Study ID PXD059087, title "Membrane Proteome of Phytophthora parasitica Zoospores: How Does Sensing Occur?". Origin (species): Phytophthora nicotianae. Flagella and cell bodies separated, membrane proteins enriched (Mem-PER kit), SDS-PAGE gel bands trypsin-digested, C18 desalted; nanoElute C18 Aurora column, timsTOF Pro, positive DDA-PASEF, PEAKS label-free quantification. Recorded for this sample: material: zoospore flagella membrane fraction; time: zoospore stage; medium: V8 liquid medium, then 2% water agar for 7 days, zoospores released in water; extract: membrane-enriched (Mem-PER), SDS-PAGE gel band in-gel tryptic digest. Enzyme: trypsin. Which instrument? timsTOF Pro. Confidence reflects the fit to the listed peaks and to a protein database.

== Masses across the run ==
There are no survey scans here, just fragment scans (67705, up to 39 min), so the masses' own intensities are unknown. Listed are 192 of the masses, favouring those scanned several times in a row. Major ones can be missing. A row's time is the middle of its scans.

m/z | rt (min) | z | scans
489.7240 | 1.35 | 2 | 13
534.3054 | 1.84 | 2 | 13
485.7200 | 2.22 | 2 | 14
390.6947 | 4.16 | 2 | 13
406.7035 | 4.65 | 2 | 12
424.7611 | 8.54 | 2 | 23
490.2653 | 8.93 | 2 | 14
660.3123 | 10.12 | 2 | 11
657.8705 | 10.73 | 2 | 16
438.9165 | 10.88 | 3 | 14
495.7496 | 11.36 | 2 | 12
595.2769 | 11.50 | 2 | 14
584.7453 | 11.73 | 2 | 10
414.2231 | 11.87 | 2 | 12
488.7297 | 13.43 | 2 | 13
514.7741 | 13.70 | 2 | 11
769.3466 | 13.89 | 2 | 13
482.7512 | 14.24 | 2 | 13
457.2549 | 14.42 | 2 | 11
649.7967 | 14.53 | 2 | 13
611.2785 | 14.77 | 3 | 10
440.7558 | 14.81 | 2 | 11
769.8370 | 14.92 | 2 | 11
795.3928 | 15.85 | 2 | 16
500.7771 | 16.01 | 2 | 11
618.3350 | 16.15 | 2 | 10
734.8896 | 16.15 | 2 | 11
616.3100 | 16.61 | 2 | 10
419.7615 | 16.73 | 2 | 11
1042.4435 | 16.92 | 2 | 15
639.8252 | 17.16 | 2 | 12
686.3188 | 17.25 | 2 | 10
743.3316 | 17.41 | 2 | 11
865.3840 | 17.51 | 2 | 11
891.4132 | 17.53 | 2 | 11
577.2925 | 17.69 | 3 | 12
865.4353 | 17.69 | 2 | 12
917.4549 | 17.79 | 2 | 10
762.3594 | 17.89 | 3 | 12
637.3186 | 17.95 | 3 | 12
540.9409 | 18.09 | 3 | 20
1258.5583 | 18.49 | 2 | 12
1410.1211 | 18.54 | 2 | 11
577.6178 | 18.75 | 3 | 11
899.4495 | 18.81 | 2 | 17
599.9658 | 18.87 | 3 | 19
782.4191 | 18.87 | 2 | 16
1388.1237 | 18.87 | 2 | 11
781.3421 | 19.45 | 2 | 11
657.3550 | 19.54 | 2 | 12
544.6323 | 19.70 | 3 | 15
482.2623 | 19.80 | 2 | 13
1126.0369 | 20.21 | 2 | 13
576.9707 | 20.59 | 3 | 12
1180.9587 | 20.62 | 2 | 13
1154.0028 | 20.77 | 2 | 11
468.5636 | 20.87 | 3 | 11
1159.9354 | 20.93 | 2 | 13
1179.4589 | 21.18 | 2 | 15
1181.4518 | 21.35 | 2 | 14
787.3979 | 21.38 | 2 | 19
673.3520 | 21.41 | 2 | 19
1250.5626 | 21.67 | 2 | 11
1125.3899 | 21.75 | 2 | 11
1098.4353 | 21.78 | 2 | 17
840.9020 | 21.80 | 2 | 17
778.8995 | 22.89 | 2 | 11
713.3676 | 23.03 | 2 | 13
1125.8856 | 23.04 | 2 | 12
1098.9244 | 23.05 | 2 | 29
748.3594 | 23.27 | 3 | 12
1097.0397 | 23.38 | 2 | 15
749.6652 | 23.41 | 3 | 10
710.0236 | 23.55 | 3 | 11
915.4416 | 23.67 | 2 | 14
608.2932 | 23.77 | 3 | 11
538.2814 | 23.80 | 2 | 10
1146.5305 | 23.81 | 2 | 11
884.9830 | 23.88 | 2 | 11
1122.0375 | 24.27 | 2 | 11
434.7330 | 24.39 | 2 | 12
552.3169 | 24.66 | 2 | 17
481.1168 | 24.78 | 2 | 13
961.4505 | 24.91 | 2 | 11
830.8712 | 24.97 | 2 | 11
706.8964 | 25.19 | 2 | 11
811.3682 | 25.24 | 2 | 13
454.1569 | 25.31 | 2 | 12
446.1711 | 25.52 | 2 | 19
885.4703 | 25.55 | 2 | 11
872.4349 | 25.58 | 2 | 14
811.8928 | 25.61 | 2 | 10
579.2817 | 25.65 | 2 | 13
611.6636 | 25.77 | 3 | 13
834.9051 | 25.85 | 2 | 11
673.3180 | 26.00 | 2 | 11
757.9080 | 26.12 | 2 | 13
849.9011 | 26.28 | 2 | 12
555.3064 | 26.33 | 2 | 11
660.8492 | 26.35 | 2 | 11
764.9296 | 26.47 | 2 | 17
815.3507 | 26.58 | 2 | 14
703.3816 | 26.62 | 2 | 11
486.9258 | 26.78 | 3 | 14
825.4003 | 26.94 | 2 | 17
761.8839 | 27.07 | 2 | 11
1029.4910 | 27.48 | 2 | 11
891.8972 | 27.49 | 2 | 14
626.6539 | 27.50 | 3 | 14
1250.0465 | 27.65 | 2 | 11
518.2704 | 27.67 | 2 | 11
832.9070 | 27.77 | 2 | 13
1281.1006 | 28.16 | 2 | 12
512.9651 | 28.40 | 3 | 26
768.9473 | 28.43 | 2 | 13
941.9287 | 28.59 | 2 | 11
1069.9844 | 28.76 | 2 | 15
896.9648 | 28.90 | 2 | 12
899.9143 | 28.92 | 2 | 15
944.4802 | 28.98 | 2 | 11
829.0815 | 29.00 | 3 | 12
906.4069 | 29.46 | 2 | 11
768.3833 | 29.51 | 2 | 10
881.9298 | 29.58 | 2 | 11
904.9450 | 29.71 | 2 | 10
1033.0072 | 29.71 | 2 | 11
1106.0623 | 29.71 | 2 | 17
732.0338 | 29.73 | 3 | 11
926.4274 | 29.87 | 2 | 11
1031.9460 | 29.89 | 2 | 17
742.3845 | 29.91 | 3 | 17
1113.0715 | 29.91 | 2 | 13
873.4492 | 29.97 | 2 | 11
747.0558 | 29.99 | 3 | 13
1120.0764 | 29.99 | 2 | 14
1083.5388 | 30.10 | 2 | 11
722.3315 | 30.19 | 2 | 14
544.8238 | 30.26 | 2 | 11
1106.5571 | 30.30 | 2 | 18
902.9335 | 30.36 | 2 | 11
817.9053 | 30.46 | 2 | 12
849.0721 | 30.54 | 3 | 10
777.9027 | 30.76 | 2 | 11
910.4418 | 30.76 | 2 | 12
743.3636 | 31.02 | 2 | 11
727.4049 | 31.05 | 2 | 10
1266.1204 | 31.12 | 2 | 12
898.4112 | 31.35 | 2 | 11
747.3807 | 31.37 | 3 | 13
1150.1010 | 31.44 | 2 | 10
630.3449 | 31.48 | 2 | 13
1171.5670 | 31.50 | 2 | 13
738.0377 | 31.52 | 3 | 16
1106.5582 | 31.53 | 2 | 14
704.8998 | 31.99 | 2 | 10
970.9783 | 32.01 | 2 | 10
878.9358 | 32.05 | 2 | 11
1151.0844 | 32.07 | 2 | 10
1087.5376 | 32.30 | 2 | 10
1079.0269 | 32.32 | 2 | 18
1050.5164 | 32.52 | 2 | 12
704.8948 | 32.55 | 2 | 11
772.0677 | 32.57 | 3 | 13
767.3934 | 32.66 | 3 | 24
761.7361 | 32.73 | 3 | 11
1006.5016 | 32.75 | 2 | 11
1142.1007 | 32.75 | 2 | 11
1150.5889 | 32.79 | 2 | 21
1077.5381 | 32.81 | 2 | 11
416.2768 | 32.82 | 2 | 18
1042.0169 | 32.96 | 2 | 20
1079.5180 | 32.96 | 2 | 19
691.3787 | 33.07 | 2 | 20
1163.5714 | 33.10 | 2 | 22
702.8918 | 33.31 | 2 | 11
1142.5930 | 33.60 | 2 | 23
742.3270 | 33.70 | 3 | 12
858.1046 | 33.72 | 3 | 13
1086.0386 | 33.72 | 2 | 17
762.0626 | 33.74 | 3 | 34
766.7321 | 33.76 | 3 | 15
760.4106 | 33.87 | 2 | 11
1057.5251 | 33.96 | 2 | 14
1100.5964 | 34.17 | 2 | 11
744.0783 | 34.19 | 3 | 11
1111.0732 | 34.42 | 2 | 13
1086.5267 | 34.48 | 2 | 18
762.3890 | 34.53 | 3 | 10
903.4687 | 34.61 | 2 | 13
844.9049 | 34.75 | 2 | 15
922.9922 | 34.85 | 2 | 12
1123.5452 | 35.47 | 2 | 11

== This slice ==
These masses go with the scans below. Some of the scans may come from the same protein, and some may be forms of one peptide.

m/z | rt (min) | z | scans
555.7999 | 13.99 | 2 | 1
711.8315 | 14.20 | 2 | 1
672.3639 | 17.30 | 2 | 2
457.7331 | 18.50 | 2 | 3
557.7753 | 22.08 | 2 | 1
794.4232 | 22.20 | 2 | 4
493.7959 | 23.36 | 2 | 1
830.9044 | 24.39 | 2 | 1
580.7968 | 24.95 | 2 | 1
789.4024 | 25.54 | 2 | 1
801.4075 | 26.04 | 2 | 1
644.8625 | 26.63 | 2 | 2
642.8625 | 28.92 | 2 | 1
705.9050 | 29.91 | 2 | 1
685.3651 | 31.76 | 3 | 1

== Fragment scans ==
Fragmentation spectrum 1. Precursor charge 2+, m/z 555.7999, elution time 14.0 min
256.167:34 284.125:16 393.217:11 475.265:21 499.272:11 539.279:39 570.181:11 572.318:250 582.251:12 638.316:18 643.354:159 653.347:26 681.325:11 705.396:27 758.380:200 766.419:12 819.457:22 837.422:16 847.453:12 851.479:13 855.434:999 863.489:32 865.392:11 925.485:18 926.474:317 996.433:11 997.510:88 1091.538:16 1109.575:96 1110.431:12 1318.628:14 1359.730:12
Match: IAAPDAPSVNR
Confidence: 0.99
Source protein: Kinesin protein (AM587_10006461, A0A0W8CM09)
Annotation:
256.167 34 b3
284.125 16 internal-APD
393.217 11 unassigned
475.265 21 y4
499.272 11 unassigned
539.279 39 b6
570.181 11 unassigned
572.318 250 y5
582.251 12 unassigned
638.316 18 unassigned
643.354 159 y6
653.347 26 unassigned
681.325 11 unassigned
705.396 27 unassigned
758.380 200 y7
766.419 12 unassigned
819.457 22 unassigned
837.422 16 y8-H2O
847.453 12 unassigned
851.479 13 unassigned
855.434 999 y8
863.489 32 unassigned
865.392 11 unassigned
925.485 18 unassigned
926.474 317 y9
996.433 11 unassigned
997.510 88 y10
1091.538 16 unassigned
1109.575 96 unassigned
1110.431 12 unassigned
1318.628 14 unassigned
1359.730 12 unassigned

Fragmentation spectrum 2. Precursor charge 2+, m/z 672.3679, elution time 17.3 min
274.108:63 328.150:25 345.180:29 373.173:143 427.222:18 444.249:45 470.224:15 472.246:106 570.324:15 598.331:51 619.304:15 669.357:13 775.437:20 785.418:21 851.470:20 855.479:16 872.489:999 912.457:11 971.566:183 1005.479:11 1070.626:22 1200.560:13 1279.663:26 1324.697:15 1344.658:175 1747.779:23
Match: SGEVVPTSQALAGK
Confidence: 0.90
Source protein: protein-disulfide reductase (AM587_10011719, W2LNX0)
Annotation:
274.108 63 b3
328.150 25 unassigned
345.180 29 a4
373.173 143 b4
427.222 18 unassigned
444.249 45 a5
470.224 15 unassigned
472.246 106 b5
570.324 15 y6-NH3
598.331 51 unassigned
619.304 15 unassigned
669.357 13 unassigned
775.437 20 y8
785.418 21 unassigned
851.470 20 unassigned
855.479 16 y9-NH3
872.489 999 y9
912.457 11 unassigned
971.566 183 y10
1005.479 11 unassigned
1070.626 22 y11
1200.560 13 unassigned
1279.663 26 unassigned
1324.697 15 unassigned
1344.658 175 unassigned
1747.779 23 unassigned

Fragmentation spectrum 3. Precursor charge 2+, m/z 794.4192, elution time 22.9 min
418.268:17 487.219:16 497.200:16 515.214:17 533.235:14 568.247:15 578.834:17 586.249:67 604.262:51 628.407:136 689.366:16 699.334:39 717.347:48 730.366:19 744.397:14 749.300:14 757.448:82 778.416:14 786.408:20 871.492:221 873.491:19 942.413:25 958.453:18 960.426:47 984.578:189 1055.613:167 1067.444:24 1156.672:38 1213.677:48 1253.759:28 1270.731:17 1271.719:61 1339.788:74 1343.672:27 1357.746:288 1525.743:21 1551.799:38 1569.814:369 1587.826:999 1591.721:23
Match: TESGGTALNEPLTAVK
Confidence: 0.99
Source protein: Kinesin protein (AM587_10006461, A0A0W8CM09)
Annotation:
418.268 17 y4
487.219 16 unassigned
497.200 16 unassigned
515.214 17 b6-H2O
533.235 14 unassigned
568.247 15 unassigned
578.834 17 y11++
586.249 67 b7-H2O
604.262 51 b7
628.407 136 y6
689.366 16 unassigned
699.334 39 b8-H2O
717.347 48 b8
730.366 19 unassigned
744.397 14 unassigned
749.300 14 unassigned
757.448 82 y7
778.416 14 unassigned
786.408 20 unassigned
871.492 221 y8
873.491 19 unassigned
942.413 25 b10-H2O
958.453 18 unassigned
960.426 47 b10
984.578 189 y9
1055.613 167 y10
1067.444 24 unassigned
1156.672 38 y11
1213.677 48 y12
1253.759 28 unassigned
1270.731 17 unassigned
1271.719 61 unassigned
1339.788 74 unassigned
1343.672 27 unassigned
1357.746 288 y14
1525.743 21 unassigned
1551.799 38 unassigned
1569.814 369 unassigned
1587.826 999 prec
1591.721 23 unassigned

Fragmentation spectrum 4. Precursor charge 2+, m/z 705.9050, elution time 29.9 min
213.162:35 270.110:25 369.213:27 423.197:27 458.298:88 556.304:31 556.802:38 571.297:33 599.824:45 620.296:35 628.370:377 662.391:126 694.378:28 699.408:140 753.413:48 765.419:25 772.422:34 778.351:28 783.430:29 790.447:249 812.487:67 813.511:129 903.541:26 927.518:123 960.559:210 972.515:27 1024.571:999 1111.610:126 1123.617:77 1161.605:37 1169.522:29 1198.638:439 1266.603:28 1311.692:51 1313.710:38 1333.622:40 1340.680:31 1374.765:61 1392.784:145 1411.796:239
Match: VLSSPDLAPGDLVK
Confidence: 0.90
Source protein: P-type ATPase (P-ATPase) Superfamily (AM587_10015456, A0A0W8E0Z9)
Annotation:
213.162 35 b2
270.110 25 internal-PGD
369.213 27 b4-H2O
423.197 27 unassigned
458.298 88 unassigned
556.304 31 y11++
556.802 38 y11++ iso1
571.297 33 unassigned
599.824 45 y12++
620.296 35 unassigned
628.370 377 y6
662.391 126 unassigned
694.378 28 b7-H2O
699.408 140 y7
753.413 48 unassigned
765.419 25 b8-H2O
772.422 34 unassigned
778.351 28 unassigned
783.430 29 b8
790.447 249 unassigned
812.487 67 y8
813.511 129 unassigned
903.541 26 unassigned
927.518 123 y9
960.559 210 unassigned
972.515 27 unassigned
1024.571 999 y10
1111.610 126 y11
1123.617 77 unassigned
1161.605 37 unassigned
1169.522 29 unassigned
1198.638 439 y12
1266.603 28 unassigned
1311.692 51 unassigned
1313.710 38 unassigned
1333.622 40 unassigned
1340.680 31 unassigned
1374.765 61 unassigned
1392.784 145 unassigned
1411.796 239 unassigned
Probably co-isolated: ASEYGIQGFPTIK (2+), giving 458.30 -> y4; 662.39 -> y6; 790.45 -> y7; 903.54 -> y8; 960.56 -> y9; 1123.62 -> y10

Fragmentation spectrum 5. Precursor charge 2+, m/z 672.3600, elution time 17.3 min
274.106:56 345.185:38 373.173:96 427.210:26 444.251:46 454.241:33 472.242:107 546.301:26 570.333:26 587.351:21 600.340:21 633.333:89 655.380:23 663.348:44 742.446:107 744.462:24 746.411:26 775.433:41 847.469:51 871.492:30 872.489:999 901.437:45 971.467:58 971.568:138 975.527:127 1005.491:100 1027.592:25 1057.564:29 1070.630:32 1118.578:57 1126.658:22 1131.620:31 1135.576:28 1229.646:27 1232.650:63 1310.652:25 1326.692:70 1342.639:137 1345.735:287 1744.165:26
Same precursor as scan 2 and at about the same time. The peaks in common include that scan's b3, b4, b5, y8, y9, y10 and y11.
Match: SGEVVPTSQALAGK
Confidence: 0.90
Source protein: protein-disulfide reductase (AM587_10011719, W2LNX0)
Annotation:
274.106 56 b3
345.185 38 unassigned
373.173 96 b4
427.210 26 unassigned
444.251 46 a5
454.241 33 b5-H2O
472.242 107 b5
546.301 26 unassigned
570.333 26 y6-NH3
587.351 21 y6
600.340 21 y12++
633.333 89 unassigned
655.380 23 unassigned
663.348 44 prec-H2O++
742.446 107 unassigned
744.462 24 unassigned
746.411 26 unassigned
775.433 41 y8
847.469 51 unassigned
871.492 30 unassigned
872.489 999 y9
901.437 45 unassigned
971.467 58 unassigned
971.568 138 y10
975.527 127 unassigned
1005.491 100 unassigned
1027.592 25 unassigned
1057.564 29 unassigned
1070.630 32 y11
1118.578 57 unassigned
1126.658 22 unassigned
1131.620 31 unassigned
1135.576 28 unassigned
1229.646 27 unassigned
1232.650 63 unassigned
1310.652 25 unassigned
1326.692 70 unassigned
1342.639 137 unassigned
1345.735 287 unassigned
1744.165 26 unassigned

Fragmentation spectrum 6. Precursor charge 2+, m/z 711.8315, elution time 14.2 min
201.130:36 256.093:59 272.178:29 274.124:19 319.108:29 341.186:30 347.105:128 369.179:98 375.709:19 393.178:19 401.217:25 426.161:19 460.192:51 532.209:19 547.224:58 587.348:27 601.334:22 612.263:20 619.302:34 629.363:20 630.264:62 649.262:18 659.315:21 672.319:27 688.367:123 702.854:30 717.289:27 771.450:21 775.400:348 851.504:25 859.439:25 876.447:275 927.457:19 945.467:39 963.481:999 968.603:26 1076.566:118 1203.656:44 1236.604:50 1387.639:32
Match: DAC(cam)ISTSSTVEPR
Confidence: 0.99
Source protein: P-type ATPase (P-ATPase) Superfamily (AM587_10015456, A0A0W8E0Z9)
Annotation:
201.130 36 unassigned
256.093 59 unassigned
272.178 29 unassigned
274.124 19 internal-C(cam)I
319.108 29 a3
341.186 30 unassigned
347.105 128 b3
369.179 98 unassigned
375.709 19 unassigned
393.178 19 unassigned
401.217 25 y3
426.161 19 unassigned
460.192 51 b4
532.209 19 unassigned
547.224 58 b5
587.348 27 unassigned
601.334 22 y5
612.263 20 unassigned
619.302 34 unassigned
629.363 20 unassigned
630.264 62 b6-H2O
649.262 18 unassigned
659.315 21 unassigned
672.319 27 unassigned
688.367 123 y6
702.854 30 unassigned
717.289 27 b7-H2O
771.450 21 unassigned
775.400 348 y7
851.504 25 unassigned
859.439 25 unassigned
876.447 275 y8
927.457 19 unassigned
945.467 39 y9-H2O
963.481 999 y9
968.603 26 unassigned
1076.566 118 y10
1203.656 44 unassigned
1236.604 50 y11
1387.639 32 unassigned

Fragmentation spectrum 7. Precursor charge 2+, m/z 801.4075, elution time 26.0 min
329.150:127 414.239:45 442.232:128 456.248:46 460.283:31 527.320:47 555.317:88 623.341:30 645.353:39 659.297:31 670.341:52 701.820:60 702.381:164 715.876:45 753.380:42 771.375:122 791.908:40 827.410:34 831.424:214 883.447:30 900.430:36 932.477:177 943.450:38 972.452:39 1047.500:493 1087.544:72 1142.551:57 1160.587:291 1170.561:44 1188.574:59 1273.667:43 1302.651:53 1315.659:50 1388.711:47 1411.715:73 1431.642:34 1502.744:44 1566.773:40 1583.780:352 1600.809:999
Match: VNDLLDTEGNAALEK
Confidence: 0.99
Source protein: Kinesin protein (AM587_10006461, A0A0W8CM09)
Annotation:
329.150 127 b3
414.239 45 a4
442.232 128 b4
456.248 46 internal-NDLL
460.283 31 y4
527.320 47 a5
555.317 88 b5
623.341 30 unassigned
645.353 39 y6
659.297 31 unassigned
670.341 52 b6
701.820 60 unassigned
702.381 164 y7
715.876 45 unassigned
753.380 42 b7-H2O
771.375 122 b7
791.908 40 unassigned
827.410 34 unassigned
831.424 214 y8
883.447 30 unassigned
900.430 36 b8
932.477 177 y9
943.450 38 unassigned
972.452 39 unassigned
1047.500 493 y10
1087.544 72 unassigned
1142.551 57 b11
1160.587 291 y11
1170.561 44 unassigned
1188.574 59 unassigned
1273.667 43 y12
1302.651 53 unassigned
1315.659 50 unassigned
1388.711 47 y13
1411.715 73 unassigned
1431.642 34 unassigned
1502.744 44 y14
1566.773 40 unassigned
1583.780 352 unassigned
1600.809 999 unassigned

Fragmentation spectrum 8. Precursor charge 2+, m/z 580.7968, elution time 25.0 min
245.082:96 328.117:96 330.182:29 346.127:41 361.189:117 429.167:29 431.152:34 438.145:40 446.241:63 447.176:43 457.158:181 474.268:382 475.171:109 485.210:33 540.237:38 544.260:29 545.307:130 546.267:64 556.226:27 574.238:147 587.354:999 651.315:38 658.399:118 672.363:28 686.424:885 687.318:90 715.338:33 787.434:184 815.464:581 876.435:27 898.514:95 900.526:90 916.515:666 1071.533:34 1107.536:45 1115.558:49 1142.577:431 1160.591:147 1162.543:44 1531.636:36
Match: DETEVLLADR
Confidence: 0.99
Source protein: P-type ATPase (P-ATPase) Superfamily (AM587_10015456, A0A0W8E0Z9)
Annotation:
245.082 96 b2
328.117 96 b3-H2O
330.182 29 unassigned
346.127 41 b3
361.189 117 y3
429.167 29 unassigned
431.152 34 unassigned
438.145 40 unassigned
446.241 63 unassigned
447.176 43 a4
457.158 181 b4-H2O
474.268 382 y4
475.171 109 b4
485.210 33 unassigned
540.237 38 unassigned
544.260 29 unassigned
545.307 130 unassigned
546.267 64 unassigned
556.226 27 b5-H2O
574.238 147 b5
587.354 999 y5
651.315 38 unassigned
658.399 118 unassigned
672.363 28 unassigned
686.424 885 y6
687.318 90 b6
715.338 33 unassigned
787.434 184 unassigned
815.464 581 y7
876.435 27 unassigned
898.514 95 y8-H2O
900.526 90 unassigned
916.515 666 y8
1071.533 34 unassigned
1107.536 45 unassigned
1115.558 49 unassigned
1142.577 431 unassigned
1160.591 147 prec
1162.543 44 unassigned
1531.636 36 unassigned

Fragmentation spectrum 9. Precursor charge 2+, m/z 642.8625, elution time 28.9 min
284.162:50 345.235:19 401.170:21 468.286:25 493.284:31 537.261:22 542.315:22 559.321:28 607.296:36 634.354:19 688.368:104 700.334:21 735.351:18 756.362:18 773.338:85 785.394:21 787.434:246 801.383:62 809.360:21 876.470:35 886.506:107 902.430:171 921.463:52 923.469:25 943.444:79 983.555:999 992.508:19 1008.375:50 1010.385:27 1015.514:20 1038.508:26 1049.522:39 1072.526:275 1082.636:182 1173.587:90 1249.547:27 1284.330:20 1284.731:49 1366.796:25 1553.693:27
Match: TTVPVVEVDGLR
Confidence: 0.99
Source protein: P-type ATPase (P-ATPase) Superfamily (AM587_10015456, A0A0W8E0Z9)
Annotation:
284.162 50 b3-H2O
345.235 19 unassigned
401.170 21 internal-EVDG
468.286 25 unassigned
493.284 31 unassigned
537.261 22 unassigned
542.315 22 unassigned
559.321 28 y5
607.296 36 unassigned
634.354 19 prec-NH3++
688.368 104 y6
700.334 21 unassigned
735.351 18 unassigned
756.362 18 unassigned
773.338 85 unassigned
785.394 21 unassigned
787.434 246 y7
801.383 62 unassigned
809.360 21 unassigned
876.470 35 unassigned
886.506 107 y8
902.430 171 unassigned
921.463 52 unassigned
923.469 25 unassigned
943.444 79 unassigned
983.555 999 y9
992.508 19 unassigned
1008.375 50 unassigned
1010.385 27 unassigned
1015.514 20 unassigned
1038.508 26 unassigned
1049.522 39 unassigned
1072.526 275 unassigned
1082.636 182 y10
1173.587 90 unassigned
1249.547 27 unassigned
1284.330 20 unassigned
1284.731 49 prec
1366.796 25 unassigned
1553.693 27 unassigned
Probably co-isolated: LTGITTYFADGK (2+), giving 700.33 -> y6; 801.38 -> y7; 902.43 -> y8; 1015.51 -> y9; 1173.59 -> y11

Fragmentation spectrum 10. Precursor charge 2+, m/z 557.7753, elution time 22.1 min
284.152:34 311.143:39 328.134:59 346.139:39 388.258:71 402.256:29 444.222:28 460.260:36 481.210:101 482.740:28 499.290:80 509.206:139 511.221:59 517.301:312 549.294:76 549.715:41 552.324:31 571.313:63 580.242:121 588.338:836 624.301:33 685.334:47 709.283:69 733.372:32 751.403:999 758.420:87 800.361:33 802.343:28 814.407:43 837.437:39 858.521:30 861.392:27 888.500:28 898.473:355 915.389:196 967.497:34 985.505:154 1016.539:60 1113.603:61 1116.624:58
Match: ESFYAELQK
Confidence: 0.99
Source protein: Kinesin protein (AM587_10006461, A0A0W8CM09)
Annotation:
284.152 34 unassigned
311.143 39 internal-FY
328.134 59 unassigned
346.139 39 b3-H2O
388.258 71 y3
402.256 29 unassigned
444.222 28 unassigned
460.260 36 unassigned
481.210 101 unassigned
482.740 28 unassigned
499.290 80 y4-H2O
509.206 139 b4-H2O
511.221 59 internal-FYAE
517.301 312 y4
549.294 76 unassigned
549.715 41 unassigned
552.324 31 unassigned
571.313 63 y5-NH3
580.242 121 b5-H2O
588.338 836 y5
624.301 33 unassigned
685.334 47 unassigned
709.283 69 b6-H2O
733.372 32 unassigned
751.403 999 y6
758.420 87 unassigned
800.361 33 unassigned
802.343 28 unassigned
814.407 43 unassigned
837.437 39 unassigned
858.521 30 unassigned
861.392 27 unassigned
888.500 28 unassigned
898.473 355 y7
915.389 196 unassigned
967.497 34 y8-H2O
985.505 154 y8
1016.539 60 unassigned
1113.603 61 unassigned
1116.624 58 unassigned

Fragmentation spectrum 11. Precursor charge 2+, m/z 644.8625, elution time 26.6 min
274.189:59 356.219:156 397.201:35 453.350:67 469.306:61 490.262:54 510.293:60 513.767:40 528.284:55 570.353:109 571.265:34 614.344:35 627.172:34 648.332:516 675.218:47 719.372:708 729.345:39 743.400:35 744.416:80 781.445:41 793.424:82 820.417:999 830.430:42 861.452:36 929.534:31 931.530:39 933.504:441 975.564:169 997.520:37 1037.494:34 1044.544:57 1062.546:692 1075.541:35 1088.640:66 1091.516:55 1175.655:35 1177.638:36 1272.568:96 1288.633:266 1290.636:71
Match: LLELTAGTTDVR
Confidence: 0.99
Source protein: PH domain-containing protein (AM587_10014199, W2KA32)
Annotation:
274.189 59 y2
356.219 156 b3
397.201 35 unassigned
453.350 67 unassigned
469.306 61 b4
490.262 54 y4
510.293 60 unassigned
513.767 40 unassigned
528.284 55 unassigned
570.353 109 b5
571.265 34 unassigned
614.344 35 unassigned
627.172 34 unassigned
648.332 516 y6
675.218 47 unassigned
719.372 708 y7
729.345 39 unassigned
743.400 35 unassigned
744.416 80 unassigned
781.445 41 b8-H2O
793.424 82 unassigned
820.417 999 y8
830.430 42 unassigned
861.452 36 unassigned
929.534 31 unassigned
931.530 39 unassigned
933.504 441 y9
975.564 169 unassigned
997.520 37 b10-H2O
1037.494 34 unassigned
1044.544 57 y10-H2O
1062.546 692 y10
1075.541 35 unassigned
1088.640 66 unassigned
1091.516 55 unassigned
1175.655 35 unassigned
1177.638 36 unassigned
1272.568 96 unassigned
1288.633 266 unassigned
1290.636 71 unassigned

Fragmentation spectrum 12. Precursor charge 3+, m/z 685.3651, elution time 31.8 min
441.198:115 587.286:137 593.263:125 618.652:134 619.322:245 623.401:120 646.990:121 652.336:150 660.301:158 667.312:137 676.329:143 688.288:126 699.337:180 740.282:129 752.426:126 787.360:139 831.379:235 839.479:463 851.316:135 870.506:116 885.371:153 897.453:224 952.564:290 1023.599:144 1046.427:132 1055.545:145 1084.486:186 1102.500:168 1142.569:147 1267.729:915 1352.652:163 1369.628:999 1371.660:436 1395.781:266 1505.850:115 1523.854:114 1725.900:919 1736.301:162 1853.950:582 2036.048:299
Match: VTQSDQQPFALSEIVHVR
Confidence: 0.99
Source protein: Kinesin protein (AM587_10006461, A0A0W8CM09)
Annotation:
441.198 115 unassigned
587.286 137 unassigned
593.263 125 unassigned
618.652 134 unassigned
619.322 245 unassigned
623.401 120 y5
646.990 121 unassigned
652.336 150 y17+++
660.301 158 unassigned
667.312 137 unassigned
676.329 143 unassigned
688.288 126 unassigned
699.337 180 unassigned
740.282 129 unassigned
752.426 126 unassigned
787.360 139 b7
831.379 235 unassigned
839.479 463 y7
851.316 135 unassigned
870.506 116 unassigned
885.371 153 unassigned
897.453 224 unassigned
952.564 290 y8
1023.599 144 y9
1046.427 132 unassigned
1055.545 145 unassigned
1084.486 186 unassigned
1102.500 168 unassigned
1142.569 147 unassigned
1267.729 915 y11
1352.652 163 unassigned
1369.628 999 unassigned
1371.660 436 unassigned
1395.781 266 y12
1505.850 115 y13-H2O
1523.854 114 y13
1725.900 919 y15
1736.301 162 unassigned
1853.950 582 y16
2036.048 299 unassigned

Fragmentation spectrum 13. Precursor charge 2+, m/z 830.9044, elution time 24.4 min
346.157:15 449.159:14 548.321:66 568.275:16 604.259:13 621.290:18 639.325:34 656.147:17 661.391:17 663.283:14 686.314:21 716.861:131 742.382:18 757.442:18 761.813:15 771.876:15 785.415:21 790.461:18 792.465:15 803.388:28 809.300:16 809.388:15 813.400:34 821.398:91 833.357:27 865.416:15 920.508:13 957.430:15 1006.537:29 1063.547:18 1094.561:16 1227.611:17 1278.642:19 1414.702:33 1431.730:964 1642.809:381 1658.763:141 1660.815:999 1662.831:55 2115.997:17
Match: QTPGPSSSEELPIYR
Confidence: 0.55
Source protein: PH domain-containing protein (AM587_10014199, W2KA32), if the peptide is right
Annotation:
346.157 15 unassigned
449.159 14 unassigned
548.321 66 y4
568.275 16 b6
604.259 13 unassigned
621.290 18 unassigned
639.325 34 y11++
656.147 17 unassigned
661.391 17 y5
663.283 14 unassigned
686.314 21 unassigned
716.861 131 unassigned
742.382 18 unassigned
757.442 18 unassigned
761.813 15 unassigned
771.876 15 unassigned
785.415 21 unassigned
790.461 18 y6
792.465 15 unassigned
803.388 28 unassigned
809.300 16 unassigned
809.388 15 unassigned
813.400 34 unassigned
821.398 91 unassigned
833.357 27 unassigned
865.416 15 unassigned
920.508 13 unassigned
957.430 15 unassigned
1006.537 29 y8
1063.547 18 unassigned
1094.561 16 unassigned
1227.611 17 unassigned
1278.642 19 unassigned
1414.702 33 y13-NH3
1431.730 964 y13
1642.809 381 unassigned
1658.763 141 unassigned
1660.815 999 prec
1662.831 55 unassigned
2115.997 17 unassigned

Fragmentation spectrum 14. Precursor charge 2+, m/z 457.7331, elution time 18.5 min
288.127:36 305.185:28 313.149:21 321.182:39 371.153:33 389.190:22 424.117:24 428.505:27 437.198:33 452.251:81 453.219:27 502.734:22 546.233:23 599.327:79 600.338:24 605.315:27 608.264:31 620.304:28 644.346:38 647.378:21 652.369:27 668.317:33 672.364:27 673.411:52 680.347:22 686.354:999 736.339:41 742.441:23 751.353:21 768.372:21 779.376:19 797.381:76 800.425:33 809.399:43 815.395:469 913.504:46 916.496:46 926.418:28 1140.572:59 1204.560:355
Match: VESFFASK
Confidence: 0.90
Source protein: P-type ATPase (P-ATPase) Superfamily (AM587_10015456, A0A0W8E0Z9)
Annotation:
288.127 36 unassigned
305.185 28 y3
313.149 21 unassigned
321.182 39 unassigned
371.153 33 unassigned
389.190 22 unassigned
424.117 24 unassigned
428.505 27 unassigned
437.198 33 unassigned
452.251 81 y4
453.219 27 internal-SFFA
502.734 22 unassigned
546.233 23 unassigned
599.327 79 y5
600.338 24 unassigned
605.315 27 unassigned
608.264 31 unassigned
620.304 28 unassigned
644.346 38 unassigned
647.378 21 unassigned
652.369 27 unassigned
668.317 33 unassigned
672.364 27 unassigned
673.411 52 unassigned
680.347 22 unassigned
686.354 999 y6
736.339 41 unassigned
742.441 23 unassigned
751.353 21 unassigned
768.372 21 unassigned
779.376 19 unassigned
797.381 76 y7-H2O
800.425 33 unassigned
809.399 43 unassigned
815.395 469 y7
913.504 46 unassigned
916.496 46 unassigned
926.418 28 unassigned
1140.572 59 unassigned
1204.560 355 unassigned

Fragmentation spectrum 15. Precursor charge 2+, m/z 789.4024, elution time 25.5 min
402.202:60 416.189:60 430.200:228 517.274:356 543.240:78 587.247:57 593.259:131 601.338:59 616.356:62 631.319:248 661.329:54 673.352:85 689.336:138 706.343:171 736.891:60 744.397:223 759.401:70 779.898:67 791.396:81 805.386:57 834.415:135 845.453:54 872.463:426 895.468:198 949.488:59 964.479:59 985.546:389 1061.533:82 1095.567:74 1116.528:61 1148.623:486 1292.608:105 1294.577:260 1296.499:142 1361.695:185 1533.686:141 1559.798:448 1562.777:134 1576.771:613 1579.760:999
Match: SENVYLQLNPSGTR
Confidence: 0.99
Source protein: PH domain-containing protein (AM587_10014199, W2KA32)
Annotation:
402.202 60 a4
416.189 60 unassigned
430.200 228 b4
517.274 356 y5
543.240 78 unassigned
587.247 57 unassigned
593.259 131 b5
601.338 59 unassigned
616.356 62 unassigned
631.319 248 y6
661.329 54 unassigned
673.352 85 unassigned
689.336 138 unassigned
706.343 171 b6
736.891 60 y13-H2O++
744.397 223 y7
759.401 70 unassigned
779.898 67 unassigned
791.396 81 unassigned
805.386 57 unassigned
834.415 135 b7
845.453 54 unassigned
872.463 426 y8
895.468 198 unassigned
949.488 59 unassigned
964.479 59 unassigned
985.546 389 y9
1061.533 82 b9
1095.567 74 unassigned
1116.528 61 unassigned
1148.623 486 y10
1292.608 105 unassigned
1294.577 260 unassigned
1296.499 142 unassigned
1361.695 185 unassigned
1533.686 141 unassigned
1559.798 448 unassigned
1562.777 134 unassigned
1576.771 613 unassigned
1579.760 999 unassigned

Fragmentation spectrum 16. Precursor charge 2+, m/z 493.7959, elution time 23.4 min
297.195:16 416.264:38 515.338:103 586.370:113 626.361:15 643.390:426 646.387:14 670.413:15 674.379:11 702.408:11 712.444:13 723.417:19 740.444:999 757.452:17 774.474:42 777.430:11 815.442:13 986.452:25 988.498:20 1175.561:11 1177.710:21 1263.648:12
Match: FVPGAVALGR
Confidence: 0.99
Source protein: P-type ATPase (P-ATPase) Superfamily (AM587_10015456, A0A0W8E0Z9)
Annotation:
297.195 16 unassigned
416.264 38 y4
515.338 103 y5
586.370 113 y6
626.361 15 y7-NH3
643.390 426 y7
646.387 14 unassigned
670.413 15 unassigned
674.379 11 unassigned
702.408 11 unassigned
712.444 13 unassigned
723.417 19 y8-NH3
740.444 999 y8
757.452 17 unassigned
774.474 42 unassigned
777.430 11 unassigned
815.442 13 unassigned
986.452 25 unassigned
988.498 20 unassigned
1175.561 11 unassigned
1177.710 21 unassigned
1263.648 12 unassigned

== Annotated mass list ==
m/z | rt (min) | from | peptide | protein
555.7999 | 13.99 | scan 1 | IAAPDAPSVNR | Kinesin protein (A0A0W8CM09)
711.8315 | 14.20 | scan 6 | DAC(cam)ISTSSTVEPR | P-type ATPase (P-ATPase) Superfamily (A0A0W8E0Z9)
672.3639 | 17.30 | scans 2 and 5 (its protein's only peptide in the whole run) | SGEVVPTSQALAGK | protein-disulfide reductase (W2LNX0) (rests on one peptide)
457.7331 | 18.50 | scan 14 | VESFFASK | P-type ATPase (P-ATPase) Superfamily (A0A0W8E0Z9)
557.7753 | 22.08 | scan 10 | ESFYAELQK | Kinesin protein (A0A0W8CM09)
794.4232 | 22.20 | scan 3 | TESGGTALNEPLTAVK | Kinesin protein (A0A0W8CM09)
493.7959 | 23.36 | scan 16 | FVPGAVALGR | P-type ATPase (P-ATPase) Superfamily (A0A0W8E0Z9)
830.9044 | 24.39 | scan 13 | QTPGPSSSEELPIYR (uncertain) | PH domain-containing protein (W2KA32), if the peptide is right
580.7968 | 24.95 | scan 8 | DETEVLLADR | P-type ATPase (P-ATPase) Superfamily (A0A0W8E0Z9)
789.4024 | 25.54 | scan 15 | SENVYLQLNPSGTR | PH domain-containing protein (W2KA32)
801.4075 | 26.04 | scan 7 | VNDLLDTEGNAALEK | Kinesin protein (A0A0W8CM09)
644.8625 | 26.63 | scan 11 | LLELTAGTTDVR | PH domain-containing protein (W2KA32)
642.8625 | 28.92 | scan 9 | TTVPVVEVDGLR | P-type ATPase (P-ATPase) Superfamily (A0A0W8E0Z9)
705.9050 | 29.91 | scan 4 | VLSSPDLAPGDLVK | P-type ATPase (P-ATPase) Superfamily (A0A0W8E0Z9)
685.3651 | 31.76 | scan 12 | VTQSDQQPFALSEIVHVR | Kinesin protein (A0A0W8CM09)

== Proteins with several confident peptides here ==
- Scans 1, 3, 7, 10 and 12: 5 peptides of Kinesin protein (AM587_10006461, A0A0W8CM09). These scans cover residues 211-225, 478-486, 1124-1152 and 1366-1381 of its 1617 residues.
- Scans 4, 6, 8, 9, 14 and 16: 6 peptides of P-type ATPase (P-ATPase) Superfamily (AM587_10015456, A0A0W8E0Z9). These scans cover residues 147-159, 341-350, 360-367, 375-386, 404-413 and 526-539 of its 1372 residues.
- Scans 11 and 15: 2 peptides of PH domain-containing protein (AM587_10014199, W2KA32). These scans cover residues 39-52 and 93-104 of its 182 residues. Scan 13 may belong here too.